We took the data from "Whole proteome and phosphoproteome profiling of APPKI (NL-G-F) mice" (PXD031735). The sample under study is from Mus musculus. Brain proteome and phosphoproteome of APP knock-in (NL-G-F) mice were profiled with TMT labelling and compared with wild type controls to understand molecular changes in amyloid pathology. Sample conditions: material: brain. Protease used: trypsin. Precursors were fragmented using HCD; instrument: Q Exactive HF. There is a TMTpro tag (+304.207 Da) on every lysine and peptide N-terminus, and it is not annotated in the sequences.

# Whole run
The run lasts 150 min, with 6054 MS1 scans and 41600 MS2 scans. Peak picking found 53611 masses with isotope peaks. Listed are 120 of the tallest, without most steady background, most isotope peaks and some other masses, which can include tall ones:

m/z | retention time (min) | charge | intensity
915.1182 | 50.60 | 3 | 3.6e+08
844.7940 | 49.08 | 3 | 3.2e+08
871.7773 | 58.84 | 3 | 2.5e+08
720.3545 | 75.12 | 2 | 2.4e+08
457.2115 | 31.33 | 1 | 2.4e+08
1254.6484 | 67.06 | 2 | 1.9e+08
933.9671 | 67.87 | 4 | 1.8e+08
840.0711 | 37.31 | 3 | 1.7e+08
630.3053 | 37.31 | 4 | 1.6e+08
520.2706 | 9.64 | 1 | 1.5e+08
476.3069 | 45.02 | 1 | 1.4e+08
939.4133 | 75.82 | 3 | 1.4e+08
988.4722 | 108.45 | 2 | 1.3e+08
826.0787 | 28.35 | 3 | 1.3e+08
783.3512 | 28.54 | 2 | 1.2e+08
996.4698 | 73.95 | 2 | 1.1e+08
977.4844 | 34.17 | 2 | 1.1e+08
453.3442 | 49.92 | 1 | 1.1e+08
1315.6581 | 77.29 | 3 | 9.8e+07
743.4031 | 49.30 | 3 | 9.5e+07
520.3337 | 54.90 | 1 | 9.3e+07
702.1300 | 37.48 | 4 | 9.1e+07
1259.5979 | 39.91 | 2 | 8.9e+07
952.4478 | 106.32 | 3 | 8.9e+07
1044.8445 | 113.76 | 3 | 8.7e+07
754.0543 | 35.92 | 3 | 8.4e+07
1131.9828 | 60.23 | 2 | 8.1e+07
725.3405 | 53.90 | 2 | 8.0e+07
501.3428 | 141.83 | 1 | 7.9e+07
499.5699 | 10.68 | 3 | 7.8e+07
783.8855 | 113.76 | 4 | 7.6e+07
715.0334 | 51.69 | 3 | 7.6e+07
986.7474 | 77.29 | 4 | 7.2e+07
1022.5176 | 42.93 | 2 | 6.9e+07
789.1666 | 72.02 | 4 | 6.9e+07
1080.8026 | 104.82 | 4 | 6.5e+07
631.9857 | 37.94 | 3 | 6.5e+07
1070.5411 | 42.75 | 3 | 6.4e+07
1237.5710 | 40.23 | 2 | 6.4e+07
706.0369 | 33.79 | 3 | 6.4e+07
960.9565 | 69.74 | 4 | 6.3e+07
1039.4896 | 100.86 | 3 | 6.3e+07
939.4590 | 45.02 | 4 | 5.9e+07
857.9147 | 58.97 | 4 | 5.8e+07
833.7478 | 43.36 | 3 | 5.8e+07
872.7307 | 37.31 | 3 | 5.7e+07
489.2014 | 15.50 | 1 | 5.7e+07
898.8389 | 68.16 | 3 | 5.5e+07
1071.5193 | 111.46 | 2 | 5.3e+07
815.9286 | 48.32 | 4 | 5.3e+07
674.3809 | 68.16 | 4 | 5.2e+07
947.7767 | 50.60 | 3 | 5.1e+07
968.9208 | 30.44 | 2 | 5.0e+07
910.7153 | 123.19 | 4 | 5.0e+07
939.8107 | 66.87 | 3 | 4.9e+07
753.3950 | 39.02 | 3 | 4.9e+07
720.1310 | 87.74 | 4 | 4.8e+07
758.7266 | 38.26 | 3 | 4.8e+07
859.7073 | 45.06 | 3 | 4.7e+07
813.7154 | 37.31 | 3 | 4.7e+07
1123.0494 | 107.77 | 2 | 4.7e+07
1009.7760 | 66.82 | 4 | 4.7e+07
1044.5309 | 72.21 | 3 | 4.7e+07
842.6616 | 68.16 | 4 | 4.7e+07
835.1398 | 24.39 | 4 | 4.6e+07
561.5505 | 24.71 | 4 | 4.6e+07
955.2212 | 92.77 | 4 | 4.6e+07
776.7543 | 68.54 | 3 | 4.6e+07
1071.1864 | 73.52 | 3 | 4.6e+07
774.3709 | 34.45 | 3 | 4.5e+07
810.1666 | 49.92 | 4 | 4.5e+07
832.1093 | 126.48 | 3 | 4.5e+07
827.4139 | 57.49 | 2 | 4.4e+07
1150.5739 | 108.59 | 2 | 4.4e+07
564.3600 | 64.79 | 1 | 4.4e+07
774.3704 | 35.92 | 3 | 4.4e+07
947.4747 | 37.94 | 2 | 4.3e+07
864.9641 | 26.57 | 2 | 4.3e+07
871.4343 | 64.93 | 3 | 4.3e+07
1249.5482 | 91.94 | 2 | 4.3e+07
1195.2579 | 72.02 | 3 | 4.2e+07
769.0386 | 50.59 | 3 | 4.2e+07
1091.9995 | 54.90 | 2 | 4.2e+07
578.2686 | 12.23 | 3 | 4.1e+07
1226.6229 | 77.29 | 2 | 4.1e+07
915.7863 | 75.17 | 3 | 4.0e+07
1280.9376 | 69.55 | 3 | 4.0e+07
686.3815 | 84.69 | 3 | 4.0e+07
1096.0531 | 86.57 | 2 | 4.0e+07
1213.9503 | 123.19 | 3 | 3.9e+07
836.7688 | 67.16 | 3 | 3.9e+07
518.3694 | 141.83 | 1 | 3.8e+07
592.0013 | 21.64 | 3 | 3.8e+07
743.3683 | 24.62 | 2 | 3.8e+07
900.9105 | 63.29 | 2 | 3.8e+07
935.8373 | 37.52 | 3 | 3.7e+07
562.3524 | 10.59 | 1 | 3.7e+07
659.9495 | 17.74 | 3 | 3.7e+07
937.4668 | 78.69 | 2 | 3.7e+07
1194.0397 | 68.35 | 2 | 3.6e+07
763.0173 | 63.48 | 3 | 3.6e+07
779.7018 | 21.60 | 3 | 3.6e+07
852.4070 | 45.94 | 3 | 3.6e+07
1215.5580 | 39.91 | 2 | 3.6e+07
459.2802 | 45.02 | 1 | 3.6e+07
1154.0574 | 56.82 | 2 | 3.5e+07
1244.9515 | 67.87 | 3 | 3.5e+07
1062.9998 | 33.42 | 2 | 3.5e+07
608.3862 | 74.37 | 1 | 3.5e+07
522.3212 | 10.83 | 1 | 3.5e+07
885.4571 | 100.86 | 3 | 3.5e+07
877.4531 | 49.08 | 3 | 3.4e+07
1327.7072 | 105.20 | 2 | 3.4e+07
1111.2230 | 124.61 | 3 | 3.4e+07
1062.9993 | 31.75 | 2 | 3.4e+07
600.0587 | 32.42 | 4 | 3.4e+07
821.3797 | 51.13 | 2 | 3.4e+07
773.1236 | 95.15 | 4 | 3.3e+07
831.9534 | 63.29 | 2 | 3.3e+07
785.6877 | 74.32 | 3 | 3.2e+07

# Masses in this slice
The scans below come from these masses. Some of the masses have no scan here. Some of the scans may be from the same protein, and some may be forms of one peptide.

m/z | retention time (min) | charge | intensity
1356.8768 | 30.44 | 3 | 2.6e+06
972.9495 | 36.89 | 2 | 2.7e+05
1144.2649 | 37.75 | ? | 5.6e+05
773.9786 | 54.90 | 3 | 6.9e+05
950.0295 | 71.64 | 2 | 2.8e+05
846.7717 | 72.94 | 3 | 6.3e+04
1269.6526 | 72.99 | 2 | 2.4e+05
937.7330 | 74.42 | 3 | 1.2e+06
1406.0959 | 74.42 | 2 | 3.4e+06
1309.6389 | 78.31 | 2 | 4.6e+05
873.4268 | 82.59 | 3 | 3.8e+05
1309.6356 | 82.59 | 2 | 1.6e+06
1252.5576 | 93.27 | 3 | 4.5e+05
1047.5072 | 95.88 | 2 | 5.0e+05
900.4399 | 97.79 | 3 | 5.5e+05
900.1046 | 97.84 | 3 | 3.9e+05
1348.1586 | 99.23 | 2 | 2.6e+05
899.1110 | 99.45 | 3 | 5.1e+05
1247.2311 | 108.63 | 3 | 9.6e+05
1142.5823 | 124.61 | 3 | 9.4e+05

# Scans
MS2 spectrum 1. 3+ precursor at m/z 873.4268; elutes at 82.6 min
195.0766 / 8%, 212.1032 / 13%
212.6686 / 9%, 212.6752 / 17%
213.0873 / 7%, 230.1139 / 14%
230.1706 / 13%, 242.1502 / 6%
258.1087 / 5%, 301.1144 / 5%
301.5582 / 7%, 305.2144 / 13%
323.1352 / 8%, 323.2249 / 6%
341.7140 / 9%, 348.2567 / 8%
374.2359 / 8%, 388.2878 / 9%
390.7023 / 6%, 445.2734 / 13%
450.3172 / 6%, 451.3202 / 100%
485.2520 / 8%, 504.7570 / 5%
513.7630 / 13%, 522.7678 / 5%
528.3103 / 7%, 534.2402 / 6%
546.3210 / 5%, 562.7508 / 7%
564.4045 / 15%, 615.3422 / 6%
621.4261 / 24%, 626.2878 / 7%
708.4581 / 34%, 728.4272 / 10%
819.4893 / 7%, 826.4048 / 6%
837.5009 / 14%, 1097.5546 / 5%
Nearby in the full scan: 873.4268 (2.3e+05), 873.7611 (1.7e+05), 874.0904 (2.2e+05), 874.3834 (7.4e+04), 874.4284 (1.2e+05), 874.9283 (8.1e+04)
Peak annotations: 212.1032 int(QT-18), 230.1139 int(QT), 242.1502 int(IQ), 258.1087 int(QE), 301.1144 int(N(deam)GGA), 305.2144 whole tag, 445.2734 b2-98, 451.3202 y1, 546.3210 b3-98, 564.4045 y2, 621.4261 y3, 626.2878 b3-18, 708.4581 y4, 819.4893 y5-18, 826.4048 b5-98, 837.5009 y5
Peptide: S(ph)ATS(ph)LSN(deam)GGAIQTQESGIK
Chance of being right: 0.80
Alternatives: none in contention

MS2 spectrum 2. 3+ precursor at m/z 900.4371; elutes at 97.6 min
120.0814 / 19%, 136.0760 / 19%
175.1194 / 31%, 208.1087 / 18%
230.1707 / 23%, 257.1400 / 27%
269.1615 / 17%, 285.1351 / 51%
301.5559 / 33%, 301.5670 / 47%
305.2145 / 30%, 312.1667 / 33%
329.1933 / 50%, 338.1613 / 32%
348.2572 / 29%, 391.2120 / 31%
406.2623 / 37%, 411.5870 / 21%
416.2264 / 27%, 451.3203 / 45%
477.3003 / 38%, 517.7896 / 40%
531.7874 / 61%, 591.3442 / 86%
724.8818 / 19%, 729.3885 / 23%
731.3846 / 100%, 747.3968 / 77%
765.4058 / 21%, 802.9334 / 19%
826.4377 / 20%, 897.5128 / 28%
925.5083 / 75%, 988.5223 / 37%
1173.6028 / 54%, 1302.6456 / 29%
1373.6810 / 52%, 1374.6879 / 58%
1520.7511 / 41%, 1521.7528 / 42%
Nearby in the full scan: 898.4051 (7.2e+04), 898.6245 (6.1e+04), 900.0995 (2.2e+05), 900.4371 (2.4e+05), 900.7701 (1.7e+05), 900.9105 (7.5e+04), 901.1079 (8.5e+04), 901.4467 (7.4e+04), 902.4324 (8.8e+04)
Peak annotations: 120.0814 immonium F, 175.1194 y1, 257.1400 int(HF-28), 285.1351 int(HF), 305.2145 whole tag, 312.1667 y3-17, 329.1933 y3, 406.2623 b1, 416.2264 y4, 477.3003 b2, 591.3442 b3, 731.3846 y7, 747.3968 b5-98, 988.5223 y10, 1173.6028 y12, 1302.6456 y13, 1373.6810 y14, 1374.6879 y14 iso1, 1520.7511 y15, 1521.7528 y15 iso1
Peptide: TANSS(ph)PVHFAEGQSGLPAFSPGR with an M+1 precursor
Chance of being right: 0.60
Alternatives: TANS(ph)SPVHFAEGQSGLPAFSPGR with an M+1 precursor [0.40]

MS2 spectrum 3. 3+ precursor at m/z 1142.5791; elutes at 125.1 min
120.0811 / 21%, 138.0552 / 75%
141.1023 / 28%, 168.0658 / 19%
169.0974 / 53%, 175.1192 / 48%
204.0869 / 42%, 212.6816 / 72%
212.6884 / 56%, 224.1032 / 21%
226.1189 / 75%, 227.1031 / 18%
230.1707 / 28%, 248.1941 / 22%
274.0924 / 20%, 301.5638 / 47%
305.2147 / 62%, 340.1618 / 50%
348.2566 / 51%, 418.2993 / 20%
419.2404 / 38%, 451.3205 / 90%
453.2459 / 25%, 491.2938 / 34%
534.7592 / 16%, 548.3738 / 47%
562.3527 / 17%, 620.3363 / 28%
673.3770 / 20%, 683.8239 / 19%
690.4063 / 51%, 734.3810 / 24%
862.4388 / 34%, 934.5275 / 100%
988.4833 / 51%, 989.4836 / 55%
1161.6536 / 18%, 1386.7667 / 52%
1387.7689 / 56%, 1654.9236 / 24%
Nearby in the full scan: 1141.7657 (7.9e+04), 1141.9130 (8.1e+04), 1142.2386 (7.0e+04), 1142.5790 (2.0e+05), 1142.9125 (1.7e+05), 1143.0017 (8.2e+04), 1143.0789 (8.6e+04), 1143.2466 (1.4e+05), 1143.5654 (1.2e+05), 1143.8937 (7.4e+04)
Peak annotations: 120.0811 immonium F, 175.1192 y1, 305.2147 whole tag, 340.1618 int(PQN), 419.2404 y7^2+, 453.2459 int(PQNL), 491.2938 b1, 620.3363 b2, 673.3770 y6-17, 690.4063 y6, 734.3810 b3, 862.4388 b4, 934.5275 y8, 988.4833 b6-98, 989.4836 b6-98 iso1, 1161.6536 y10, 1386.7667 y12, 1387.7689 y12 iso1
Peptide: WENQGS(ph)PQTSLSAPAVPQNLPFPPALHR with an M+2 precursor
Chance of being right: 0.80
Alternatives: none in contention

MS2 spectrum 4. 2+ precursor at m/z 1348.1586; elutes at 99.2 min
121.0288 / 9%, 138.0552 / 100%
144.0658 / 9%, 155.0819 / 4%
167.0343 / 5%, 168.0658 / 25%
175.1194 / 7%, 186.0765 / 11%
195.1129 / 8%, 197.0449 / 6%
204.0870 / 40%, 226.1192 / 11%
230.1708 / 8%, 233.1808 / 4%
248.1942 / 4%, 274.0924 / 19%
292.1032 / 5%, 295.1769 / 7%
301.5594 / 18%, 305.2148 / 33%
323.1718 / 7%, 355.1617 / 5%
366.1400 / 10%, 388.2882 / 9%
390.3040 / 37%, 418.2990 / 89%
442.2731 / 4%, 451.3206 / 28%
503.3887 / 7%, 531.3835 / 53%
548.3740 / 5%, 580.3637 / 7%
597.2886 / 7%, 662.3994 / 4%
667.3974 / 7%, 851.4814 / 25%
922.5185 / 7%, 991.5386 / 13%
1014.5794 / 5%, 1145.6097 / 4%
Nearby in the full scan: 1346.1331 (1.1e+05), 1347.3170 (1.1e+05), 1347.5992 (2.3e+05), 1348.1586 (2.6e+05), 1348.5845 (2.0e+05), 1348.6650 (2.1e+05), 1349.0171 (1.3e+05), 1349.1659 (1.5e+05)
Peak annotations: 226.1192 int(PQ), 305.2148 whole tag, 355.1617 int(PQE), 390.3040 a1, 418.2990 b1, 451.3206 y1, 503.3887 a2, 531.3835 b2, 580.3637 y2, 597.2886 int(PQEEL), 667.3974 y3, 851.4814 y5, 922.5185 y6, 991.5386 y7-98, 1014.5794 b6
Peptide: IIPQEELNS(ph)PTS(ph)APSSEK
Chance of being right: 0.85
Alternatives: IIPQEELNSPT(ph)S(ph)APSSEK [0.05]

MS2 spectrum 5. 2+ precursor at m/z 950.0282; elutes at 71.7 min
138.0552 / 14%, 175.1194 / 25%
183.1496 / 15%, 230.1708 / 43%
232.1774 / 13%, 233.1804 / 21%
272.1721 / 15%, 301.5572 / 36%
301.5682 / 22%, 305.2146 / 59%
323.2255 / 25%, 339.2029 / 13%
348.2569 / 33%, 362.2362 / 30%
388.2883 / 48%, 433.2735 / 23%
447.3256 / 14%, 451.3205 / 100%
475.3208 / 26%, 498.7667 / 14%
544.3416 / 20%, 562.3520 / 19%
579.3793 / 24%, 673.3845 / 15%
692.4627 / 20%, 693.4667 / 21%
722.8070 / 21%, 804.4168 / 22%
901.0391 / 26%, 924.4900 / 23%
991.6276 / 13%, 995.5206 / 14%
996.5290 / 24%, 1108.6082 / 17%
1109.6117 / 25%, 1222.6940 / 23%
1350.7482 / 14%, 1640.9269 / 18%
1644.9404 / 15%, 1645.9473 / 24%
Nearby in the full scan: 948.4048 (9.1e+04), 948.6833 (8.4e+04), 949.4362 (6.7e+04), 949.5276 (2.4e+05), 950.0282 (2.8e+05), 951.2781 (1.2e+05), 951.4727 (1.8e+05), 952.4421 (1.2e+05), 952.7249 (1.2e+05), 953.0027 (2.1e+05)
Peak annotations: 305.2146 whole tag, 362.2362 b1, 447.3256 a2, 451.3205 y1, 475.3208 b2, 544.3416 b3-98, 562.3520 y2-17, 579.3793 y2, 673.3845 b4-98, 692.4627 y3, 693.4667 y3 iso1, 924.4900 b6-98, 995.5206 b7-98, 996.5290 b7-98 iso1, 1108.6082 b8-98, 1109.6117 b8-98 iso1
Peptide: GLS(ph)EHNALLQK with an M+1 precursor
Chance of being right: 0.99
Alternatives: none in contention

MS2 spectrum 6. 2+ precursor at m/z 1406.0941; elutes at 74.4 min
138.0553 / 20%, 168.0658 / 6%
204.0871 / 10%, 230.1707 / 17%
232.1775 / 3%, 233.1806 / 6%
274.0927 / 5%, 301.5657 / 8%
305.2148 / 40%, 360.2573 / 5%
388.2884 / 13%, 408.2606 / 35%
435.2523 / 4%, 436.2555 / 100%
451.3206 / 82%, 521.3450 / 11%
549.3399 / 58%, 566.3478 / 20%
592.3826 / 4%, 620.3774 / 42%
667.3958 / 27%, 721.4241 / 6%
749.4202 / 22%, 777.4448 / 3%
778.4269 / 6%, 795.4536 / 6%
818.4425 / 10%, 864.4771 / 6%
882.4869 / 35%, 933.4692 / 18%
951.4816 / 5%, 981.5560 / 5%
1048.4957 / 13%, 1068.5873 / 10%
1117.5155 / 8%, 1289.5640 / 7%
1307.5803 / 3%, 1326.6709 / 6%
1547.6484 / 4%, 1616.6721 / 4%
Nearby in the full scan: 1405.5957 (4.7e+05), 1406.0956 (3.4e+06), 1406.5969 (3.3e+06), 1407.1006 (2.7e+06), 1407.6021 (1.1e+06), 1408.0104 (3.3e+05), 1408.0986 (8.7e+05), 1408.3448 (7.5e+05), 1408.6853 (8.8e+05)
Peak annotations: 305.2148 whole tag, 408.2606 a1, 436.2555 b1, 451.3206 y1, 521.3450 a2, 549.3399 b2, 566.3478 y2, 592.3826 a3, 620.3774 b3, 667.3958 y3, 721.4241 a4, 749.4202 b4, 777.4448 y4-18, 778.4269 y4-17, 795.4536 y4, 818.4425 b5-98, 864.4771 y5-18, 882.4869 y5, 933.4692 b6-98, 981.5560 y6, 1048.4957 b7-98, 1068.5873 y7, 1326.6709 y9
Peptide: MLAES(ph)DDS(ph)GDEESVSQTDK
Chance of being right: 0.98
Alternatives: none in contention

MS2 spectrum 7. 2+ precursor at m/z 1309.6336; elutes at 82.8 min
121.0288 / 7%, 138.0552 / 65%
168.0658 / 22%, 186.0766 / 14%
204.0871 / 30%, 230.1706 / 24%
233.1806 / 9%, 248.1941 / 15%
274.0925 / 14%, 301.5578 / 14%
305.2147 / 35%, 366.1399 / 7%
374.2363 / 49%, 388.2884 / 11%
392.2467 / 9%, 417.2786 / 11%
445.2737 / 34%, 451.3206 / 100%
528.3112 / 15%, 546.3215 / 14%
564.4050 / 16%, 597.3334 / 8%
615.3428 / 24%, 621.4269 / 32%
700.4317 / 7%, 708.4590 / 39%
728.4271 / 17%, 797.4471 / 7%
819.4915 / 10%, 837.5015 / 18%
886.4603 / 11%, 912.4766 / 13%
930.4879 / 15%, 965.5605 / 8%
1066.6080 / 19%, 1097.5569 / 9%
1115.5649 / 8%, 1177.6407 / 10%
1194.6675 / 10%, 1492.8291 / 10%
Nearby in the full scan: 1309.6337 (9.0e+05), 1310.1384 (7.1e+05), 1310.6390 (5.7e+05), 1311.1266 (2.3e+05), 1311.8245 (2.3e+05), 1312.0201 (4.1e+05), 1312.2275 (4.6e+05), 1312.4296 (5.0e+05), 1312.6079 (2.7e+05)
Peak annotations: 305.2147 whole tag, 392.2467 b1, 445.2737 b2-18, 451.3206 y1, 546.3215 b3-98, 564.4050 y2, 621.4269 y3, 708.4590 y4, 819.4915 y5-18, 837.5015 y5, 965.5605 y6, 1066.6080 y7, 1177.6407 y8-17, 1194.6675 y8, 1492.8291 y12
Peptide: SAT(ph)S(ph)LSN(deam)GGAIQTQESGIK
Chance of being right: 0.85
Alternatives: none in contention

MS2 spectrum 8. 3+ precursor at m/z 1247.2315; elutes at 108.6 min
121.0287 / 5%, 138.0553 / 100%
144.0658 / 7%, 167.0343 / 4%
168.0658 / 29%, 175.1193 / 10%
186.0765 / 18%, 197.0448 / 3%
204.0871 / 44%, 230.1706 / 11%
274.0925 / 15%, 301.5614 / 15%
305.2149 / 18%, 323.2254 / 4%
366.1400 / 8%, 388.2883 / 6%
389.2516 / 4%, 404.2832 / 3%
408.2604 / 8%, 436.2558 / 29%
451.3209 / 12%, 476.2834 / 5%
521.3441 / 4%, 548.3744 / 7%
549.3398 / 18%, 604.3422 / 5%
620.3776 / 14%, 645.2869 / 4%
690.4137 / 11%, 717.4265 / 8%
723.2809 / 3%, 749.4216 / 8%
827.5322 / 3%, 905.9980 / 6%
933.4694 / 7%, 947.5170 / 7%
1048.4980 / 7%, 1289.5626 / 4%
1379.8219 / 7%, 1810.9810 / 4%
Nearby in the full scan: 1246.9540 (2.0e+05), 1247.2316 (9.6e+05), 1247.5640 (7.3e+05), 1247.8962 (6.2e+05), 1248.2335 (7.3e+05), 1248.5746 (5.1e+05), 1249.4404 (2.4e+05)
Against scan 6, the neutral mass is about 928.50 Da heavier. The peaks in common include scan 6's b1, b2, b3 and b4. Shifted by that mass: that scan's y1 to 1379.8219 (y9 here), y5 to 1810.9810 (y13 here).
Peak annotations: 175.1193 y1, 305.2149 whole tag, 389.2516 y3, 408.2604 a1, 436.2558 b1, 476.2834 y4, 521.3441 a2, 549.3398 b2, 604.3422 y5, 620.3776 b3, 690.4137 y9^2+, 717.4265 y6, 749.4216 b4, 905.9980 y13^2+, 933.4694 b6-98, 947.5170 y8, 1048.4980 b7-98, 1379.8219 y9, 1810.9810 y13
Peptide: MLAES(ph)DDS(ph)GDEESVSQTDKTELQSTLR
Chance of being right: 0.55
Alternatives: MLAES(ph)DDSGDEES(ph)VSQTDKTELQSTLR [0.40]

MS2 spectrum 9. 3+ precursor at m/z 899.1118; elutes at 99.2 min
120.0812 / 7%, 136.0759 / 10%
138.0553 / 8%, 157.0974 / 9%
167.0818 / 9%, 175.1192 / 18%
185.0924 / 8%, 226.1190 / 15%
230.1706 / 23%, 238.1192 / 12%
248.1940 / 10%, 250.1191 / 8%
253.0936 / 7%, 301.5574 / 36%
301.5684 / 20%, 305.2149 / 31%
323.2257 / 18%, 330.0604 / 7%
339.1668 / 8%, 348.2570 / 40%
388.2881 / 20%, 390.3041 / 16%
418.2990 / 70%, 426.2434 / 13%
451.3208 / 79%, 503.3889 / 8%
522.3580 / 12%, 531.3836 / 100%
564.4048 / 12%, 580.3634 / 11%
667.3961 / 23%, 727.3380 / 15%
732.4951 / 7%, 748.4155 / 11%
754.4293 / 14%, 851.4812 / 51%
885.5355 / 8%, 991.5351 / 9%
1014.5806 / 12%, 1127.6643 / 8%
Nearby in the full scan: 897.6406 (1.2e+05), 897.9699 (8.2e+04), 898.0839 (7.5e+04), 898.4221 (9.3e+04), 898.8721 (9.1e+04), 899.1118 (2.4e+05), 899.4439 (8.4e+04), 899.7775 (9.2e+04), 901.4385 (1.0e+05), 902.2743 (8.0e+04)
Same neutral mass as scan 4, at another charge and at about the same time. Recurring here: that scan's b1, b2, b6, y1, y2, y3 and y5.
Peak annotations: 157.0974 int(PS-28), 167.0818 int(PS-18), 185.0924 int(PS), 226.1190 int(PQ), 305.2149 whole tag, 390.3041 a1, 418.2990 b1, 426.2434 y5^2+, 451.3208 y1, 503.3889 a2, 531.3836 b2, 580.3634 y2, 667.3961 y3, 754.4293 y4, 851.4812 y5, 885.5355 b5, 991.5351 y7-98, 1014.5806 b6, 1127.6643 b7
Peptide: IIPQEELNS(ph)PTS(ph)APSSEK
Chance of being right: 0.80
Alternatives: IIPQEELNS(ph)PT(ph)SAPSSEK [0.10]; IIPQEELNSPT(ph)S(ph)APSSEK [0.05]

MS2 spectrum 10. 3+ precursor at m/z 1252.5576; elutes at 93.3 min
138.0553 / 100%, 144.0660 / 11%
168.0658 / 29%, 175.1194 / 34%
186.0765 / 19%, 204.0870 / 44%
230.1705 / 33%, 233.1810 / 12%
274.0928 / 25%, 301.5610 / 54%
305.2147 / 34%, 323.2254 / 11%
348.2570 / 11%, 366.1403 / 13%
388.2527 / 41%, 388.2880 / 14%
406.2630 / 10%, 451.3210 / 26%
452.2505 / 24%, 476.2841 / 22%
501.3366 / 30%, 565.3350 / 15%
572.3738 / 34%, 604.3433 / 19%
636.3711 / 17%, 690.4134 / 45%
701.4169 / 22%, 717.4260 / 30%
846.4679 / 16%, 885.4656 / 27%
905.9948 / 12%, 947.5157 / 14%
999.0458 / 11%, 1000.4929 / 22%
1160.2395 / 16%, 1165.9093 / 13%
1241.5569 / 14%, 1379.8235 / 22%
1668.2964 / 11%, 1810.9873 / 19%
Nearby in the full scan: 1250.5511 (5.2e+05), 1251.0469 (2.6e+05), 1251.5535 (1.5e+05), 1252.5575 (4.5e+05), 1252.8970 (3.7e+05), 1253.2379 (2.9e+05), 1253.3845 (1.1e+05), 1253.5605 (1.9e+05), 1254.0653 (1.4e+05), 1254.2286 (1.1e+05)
Peak annotations: 175.1194 y1, 305.2147 whole tag, 452.2505 b1, 476.2841 y4, 501.3366 b2-64, 565.3350 b2, 572.3738 b3-64, 604.3433 y5, 636.3711 b3, 690.4134 y9^2+, 701.4169 b4-64, 717.4260 y6, 846.4679 y7, 905.9948 y13^2+, 947.5157 y8, 999.0458 y15^2+, 1379.8235 y9, 1810.9873 y13
Peptide: M(ox)LAES(ph)DDS(ph)GDEESVSQTDKTELQSTLR
Chance of being right: 0.85
Alternatives: M(ox)LAES(ph)DDSGDEES(ph)VSQTDKTELQSTLR [0.05]

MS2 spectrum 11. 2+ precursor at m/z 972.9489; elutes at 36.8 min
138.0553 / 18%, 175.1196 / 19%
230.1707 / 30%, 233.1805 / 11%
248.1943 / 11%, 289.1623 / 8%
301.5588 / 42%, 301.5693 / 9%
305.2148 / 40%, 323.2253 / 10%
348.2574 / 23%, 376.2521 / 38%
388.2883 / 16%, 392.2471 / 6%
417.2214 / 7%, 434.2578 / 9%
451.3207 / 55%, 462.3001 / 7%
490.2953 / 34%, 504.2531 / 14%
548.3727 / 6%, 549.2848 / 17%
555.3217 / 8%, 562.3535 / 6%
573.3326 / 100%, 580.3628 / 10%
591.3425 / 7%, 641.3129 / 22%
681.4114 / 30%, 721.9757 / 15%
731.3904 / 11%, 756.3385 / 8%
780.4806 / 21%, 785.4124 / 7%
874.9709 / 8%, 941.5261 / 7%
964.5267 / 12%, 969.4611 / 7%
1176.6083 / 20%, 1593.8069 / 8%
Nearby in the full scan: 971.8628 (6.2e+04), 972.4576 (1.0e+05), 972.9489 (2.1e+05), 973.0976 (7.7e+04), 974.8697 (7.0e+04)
Peak annotations: 305.2148 whole tag, 348.2574 a1, 376.2521 b1, 451.3207 y1, 462.3001 a2, 490.2953 b2, 562.3535 y2-18, 573.3326 b3-98, 580.3628 y2, 681.4114 y3, 780.4806 y4, 785.4124 b5-98, 964.5267 y6-98, 1176.6083 y8-98
Peptide: ANT(ph)PDS(ph)DVTEK
Chance of being right: 0.99
Alternatives: none in contention

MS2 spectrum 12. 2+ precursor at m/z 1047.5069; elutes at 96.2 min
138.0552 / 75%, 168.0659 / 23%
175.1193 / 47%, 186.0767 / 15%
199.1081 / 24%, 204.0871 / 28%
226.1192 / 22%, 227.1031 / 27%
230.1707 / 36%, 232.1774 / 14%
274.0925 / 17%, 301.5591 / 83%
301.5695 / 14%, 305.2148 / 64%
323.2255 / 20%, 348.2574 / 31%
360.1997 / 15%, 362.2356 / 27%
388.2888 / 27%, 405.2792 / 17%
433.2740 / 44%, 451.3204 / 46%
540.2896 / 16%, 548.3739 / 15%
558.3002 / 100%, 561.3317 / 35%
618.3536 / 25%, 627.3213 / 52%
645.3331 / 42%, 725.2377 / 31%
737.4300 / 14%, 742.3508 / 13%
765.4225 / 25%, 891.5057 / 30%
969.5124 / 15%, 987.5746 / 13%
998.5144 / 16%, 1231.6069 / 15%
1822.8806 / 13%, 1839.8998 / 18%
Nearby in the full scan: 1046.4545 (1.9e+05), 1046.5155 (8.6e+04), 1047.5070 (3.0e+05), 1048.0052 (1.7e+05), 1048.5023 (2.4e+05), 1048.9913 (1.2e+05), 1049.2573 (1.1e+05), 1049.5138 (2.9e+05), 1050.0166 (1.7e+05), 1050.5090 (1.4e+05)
Peak annotations: 175.1193 y1, 305.2148 whole tag, 360.1997 y3, 362.2356 b1, 405.2792 a2, 433.2740 b2, 540.2896 y5-18, 558.3002 y5, 561.3317 b3, 618.3536 b4, 627.3213 y6-98, 737.4300 a5, 742.3508 y7-98, 765.4225 b5, 969.5124 b7, 998.5144 p-98^2+, 1231.6069 y12-98
Peptide: GAQGFGFTIADS(ph)PTGQR
Chance of being right: 0.90
Alternatives: GAQGFGFT(ph)IADSPTGQR [0.05]

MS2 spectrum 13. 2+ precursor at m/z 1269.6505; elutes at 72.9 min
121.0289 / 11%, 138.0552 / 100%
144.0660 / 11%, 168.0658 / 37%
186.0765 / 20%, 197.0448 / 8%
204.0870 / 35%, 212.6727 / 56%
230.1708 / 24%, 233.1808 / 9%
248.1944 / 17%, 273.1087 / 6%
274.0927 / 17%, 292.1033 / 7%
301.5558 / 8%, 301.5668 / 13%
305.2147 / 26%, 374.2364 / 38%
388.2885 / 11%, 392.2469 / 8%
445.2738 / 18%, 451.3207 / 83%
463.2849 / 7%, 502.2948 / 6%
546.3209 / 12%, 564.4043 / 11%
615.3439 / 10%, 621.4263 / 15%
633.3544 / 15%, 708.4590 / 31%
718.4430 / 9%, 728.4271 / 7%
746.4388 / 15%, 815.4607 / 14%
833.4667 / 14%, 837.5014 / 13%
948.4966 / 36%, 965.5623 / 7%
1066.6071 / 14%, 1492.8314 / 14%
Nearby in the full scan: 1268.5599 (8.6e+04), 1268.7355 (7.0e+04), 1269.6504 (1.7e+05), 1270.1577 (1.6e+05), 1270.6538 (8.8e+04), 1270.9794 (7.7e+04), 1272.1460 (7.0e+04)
Against scan 7, the neutral mass is about 79.97 Da lighter. The peaks in common include that scan's y1, y2, y3, y4, y5, y6, y7 and y12.
Peak annotations: 305.2147 whole tag, 392.2469 b1, 445.2738 b2-18, 451.3207 y1, 463.2849 b2, 546.3209 b3-18, 564.4043 y2, 621.4263 y3, 633.3544 b4-98, 708.4590 y4, 746.4388 b5-98, 833.4667 b6-98, 837.5014 y5, 948.4966 b7-98, 965.5623 y6, 1066.6071 y7, 1492.8314 y12
Peptide: SATS(ph)LSN(deam)GGAIQTQESGIK
Chance of being right: 0.90
Alternatives: none in contention

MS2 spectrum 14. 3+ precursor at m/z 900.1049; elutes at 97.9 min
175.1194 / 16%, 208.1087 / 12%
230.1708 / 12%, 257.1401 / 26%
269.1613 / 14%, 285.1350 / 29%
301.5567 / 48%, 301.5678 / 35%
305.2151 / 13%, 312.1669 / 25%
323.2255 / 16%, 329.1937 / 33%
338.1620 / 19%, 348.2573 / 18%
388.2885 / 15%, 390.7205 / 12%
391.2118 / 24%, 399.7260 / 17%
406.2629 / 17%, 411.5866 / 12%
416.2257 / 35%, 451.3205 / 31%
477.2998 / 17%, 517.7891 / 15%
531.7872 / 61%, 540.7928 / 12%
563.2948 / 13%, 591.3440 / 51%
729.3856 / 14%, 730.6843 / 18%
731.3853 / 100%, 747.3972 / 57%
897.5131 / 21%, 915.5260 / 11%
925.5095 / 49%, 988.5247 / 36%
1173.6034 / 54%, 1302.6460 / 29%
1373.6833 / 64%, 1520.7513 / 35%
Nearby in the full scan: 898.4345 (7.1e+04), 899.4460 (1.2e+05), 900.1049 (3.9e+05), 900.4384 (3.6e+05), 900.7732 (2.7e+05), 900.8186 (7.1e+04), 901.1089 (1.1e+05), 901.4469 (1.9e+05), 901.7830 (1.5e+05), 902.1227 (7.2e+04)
Peak annotations: 175.1194 y1, 257.1401 int(HF-28), 285.1350 int(HF), 305.2151 whole tag, 312.1669 y3-17, 329.1937 y3, 406.2629 b1, 416.2257 y4, 477.2998 b2, 540.7928 b8-98^2+, 563.2948 y5, 591.3440 b3, 731.3853 y7, 747.3972 b5-98, 988.5247 y10, 1173.6034 y12, 1302.6460 y13, 1373.6833 y14, 1520.7513 y15
Peptide: TANSS(ph)PVHFAEGQSGLPAFSPGR
Chance of being right: 0.65
Alternatives: TANS(ph)SPVHFAEGQSGLPAFSPGR [0.30]

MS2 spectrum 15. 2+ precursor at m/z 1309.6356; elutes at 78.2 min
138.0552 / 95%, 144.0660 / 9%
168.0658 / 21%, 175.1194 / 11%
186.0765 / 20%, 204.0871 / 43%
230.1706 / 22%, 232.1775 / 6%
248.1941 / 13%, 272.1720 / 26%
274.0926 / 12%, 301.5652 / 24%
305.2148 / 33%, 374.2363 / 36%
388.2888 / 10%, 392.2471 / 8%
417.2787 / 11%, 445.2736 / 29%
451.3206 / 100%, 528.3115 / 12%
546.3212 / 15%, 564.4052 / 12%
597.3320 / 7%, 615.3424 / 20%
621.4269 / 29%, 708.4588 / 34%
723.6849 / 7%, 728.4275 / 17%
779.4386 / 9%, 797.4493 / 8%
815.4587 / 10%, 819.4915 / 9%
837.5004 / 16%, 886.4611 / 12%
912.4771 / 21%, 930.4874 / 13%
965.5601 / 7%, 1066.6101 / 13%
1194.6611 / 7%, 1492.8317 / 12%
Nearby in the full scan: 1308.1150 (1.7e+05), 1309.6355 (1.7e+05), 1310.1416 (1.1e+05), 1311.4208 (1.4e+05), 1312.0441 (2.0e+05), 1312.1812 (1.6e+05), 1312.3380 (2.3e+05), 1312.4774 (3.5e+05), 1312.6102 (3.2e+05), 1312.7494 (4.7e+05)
Same precursor as scan 7, but 5 min earlier. A modification may sit on another residue here, which would move the fragments between the two sites. Recurring here: that scan's y2, y3, y4, y5, y6, y7, y8 and y12.
Peak annotations: 305.2148 whole tag, 392.2471 b1, 445.2736 b2-18, 451.3206 y1, 546.3212 b3-18, 564.4052 y2, 621.4269 y3, 708.4588 y4, 819.4915 y5-18, 837.5004 y5, 965.5601 y6, 1066.6101 y7, 1194.6611 y8, 1492.8317 y12
Peptide: SATS(ph)LS(ph)N(deam)GGAIQTQESGIK
Chance of being right: 0.60
Alternatives: S(ph)ATS(ph)LSNGGAIQTQESGIK with an M+1 precursor [0.10]; S(ph)ATSLS(ph)NGGAIQTQESGIK with an M+1 precursor [0.05]; SAT(ph)S(ph)LSNGGAIQTQESGIK with an M+1 precursor [0.05]

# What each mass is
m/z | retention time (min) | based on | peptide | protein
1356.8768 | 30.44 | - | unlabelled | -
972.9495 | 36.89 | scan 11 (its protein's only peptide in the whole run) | ANT(ph)PDS(ph)DVTEK | Smarcad1 (rests on one peptide)
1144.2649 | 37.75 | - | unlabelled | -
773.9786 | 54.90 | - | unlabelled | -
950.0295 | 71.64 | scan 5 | GLS(ph)EHNALLQK with an M+1 precursor | Cacna1b
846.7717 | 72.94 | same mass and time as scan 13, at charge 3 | SATS(ph)LSN(deam)GGAIQTQESGIK | Cacna1b
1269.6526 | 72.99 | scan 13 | SATS(ph)LSN(deam)GGAIQTQESGIK | Cacna1b
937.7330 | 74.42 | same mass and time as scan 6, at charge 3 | MLAES(ph)DDS(ph)GDEESVSQTDK | Osbp
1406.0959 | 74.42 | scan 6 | MLAES(ph)DDS(ph)GDEESVSQTDK | Osbp
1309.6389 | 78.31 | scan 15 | SATS(ph)LS(ph)N(deam)GGAIQTQESGIK (modification uncertain) | Cacna1b
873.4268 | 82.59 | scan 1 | S(ph)ATS(ph)LSN(deam)GGAIQTQESGIK (uncertain) | Cacna1b, if the peptide is right
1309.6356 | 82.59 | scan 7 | SAT(ph)S(ph)LSN(deam)GGAIQTQESGIK | Cacna1b
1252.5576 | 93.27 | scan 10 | M(ox)LAES(ph)DDS(ph)GDEESVSQTDKTELQSTLR (site uncertain) | Osbp
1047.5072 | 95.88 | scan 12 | GAQGFGFTIADS(ph)PTGQR (site uncertain) | Magi2
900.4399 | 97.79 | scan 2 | TANSS(ph)PVHFAEGQSGLPAFSPGR with an M+1 precursor (site uncertain) | Cacna1b
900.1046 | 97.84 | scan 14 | TANSS(ph)PVHFAEGQSGLPAFSPGR (site uncertain) | Cacna1b
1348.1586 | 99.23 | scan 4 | IIPQEELNS(ph)PTS(ph)APSSEK (site uncertain) | Magi2
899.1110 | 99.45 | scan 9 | IIPQEELNS(ph)PTS(ph)APSSEK (site uncertain) | Magi2
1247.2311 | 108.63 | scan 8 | MLAES(ph)DDS(ph)GDEESVSQTDKTELQSTLR (site uncertain) | Osbp
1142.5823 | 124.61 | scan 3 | WENQGS(ph)PQTSLSAPAVPQNLPFPPALHR with an M+2 precursor (uncertain) | Magi2, if the peptide is right

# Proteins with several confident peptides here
- Scans 2, 5, 7, 13, 14 and 15: 3 peptides of Voltage-dependent N-type calcium channel subunit alpha-1B (Cacna1b, O55017). These scans cover residues 1907-1925, 2193-2215 and 2219-2229 of its 2327 residues. Scan 1 may belong here too.
- Scans 4, 9 and 12: 2 peptides of Membrane-associated guanylate kinase, WW and PDZ domain-containing protein 2 (Magi2, Q9WVQ1). These scans cover residues 610-626 and 1005-1022 of its 1275 residues. Scan 3 may belong here too.
- Scans 6, 8 and 10: 2 peptides of Oxysterol-binding protein 1 (Osbp, Q3B7Z2). These scans cover residues 184-210 of its 805 residues.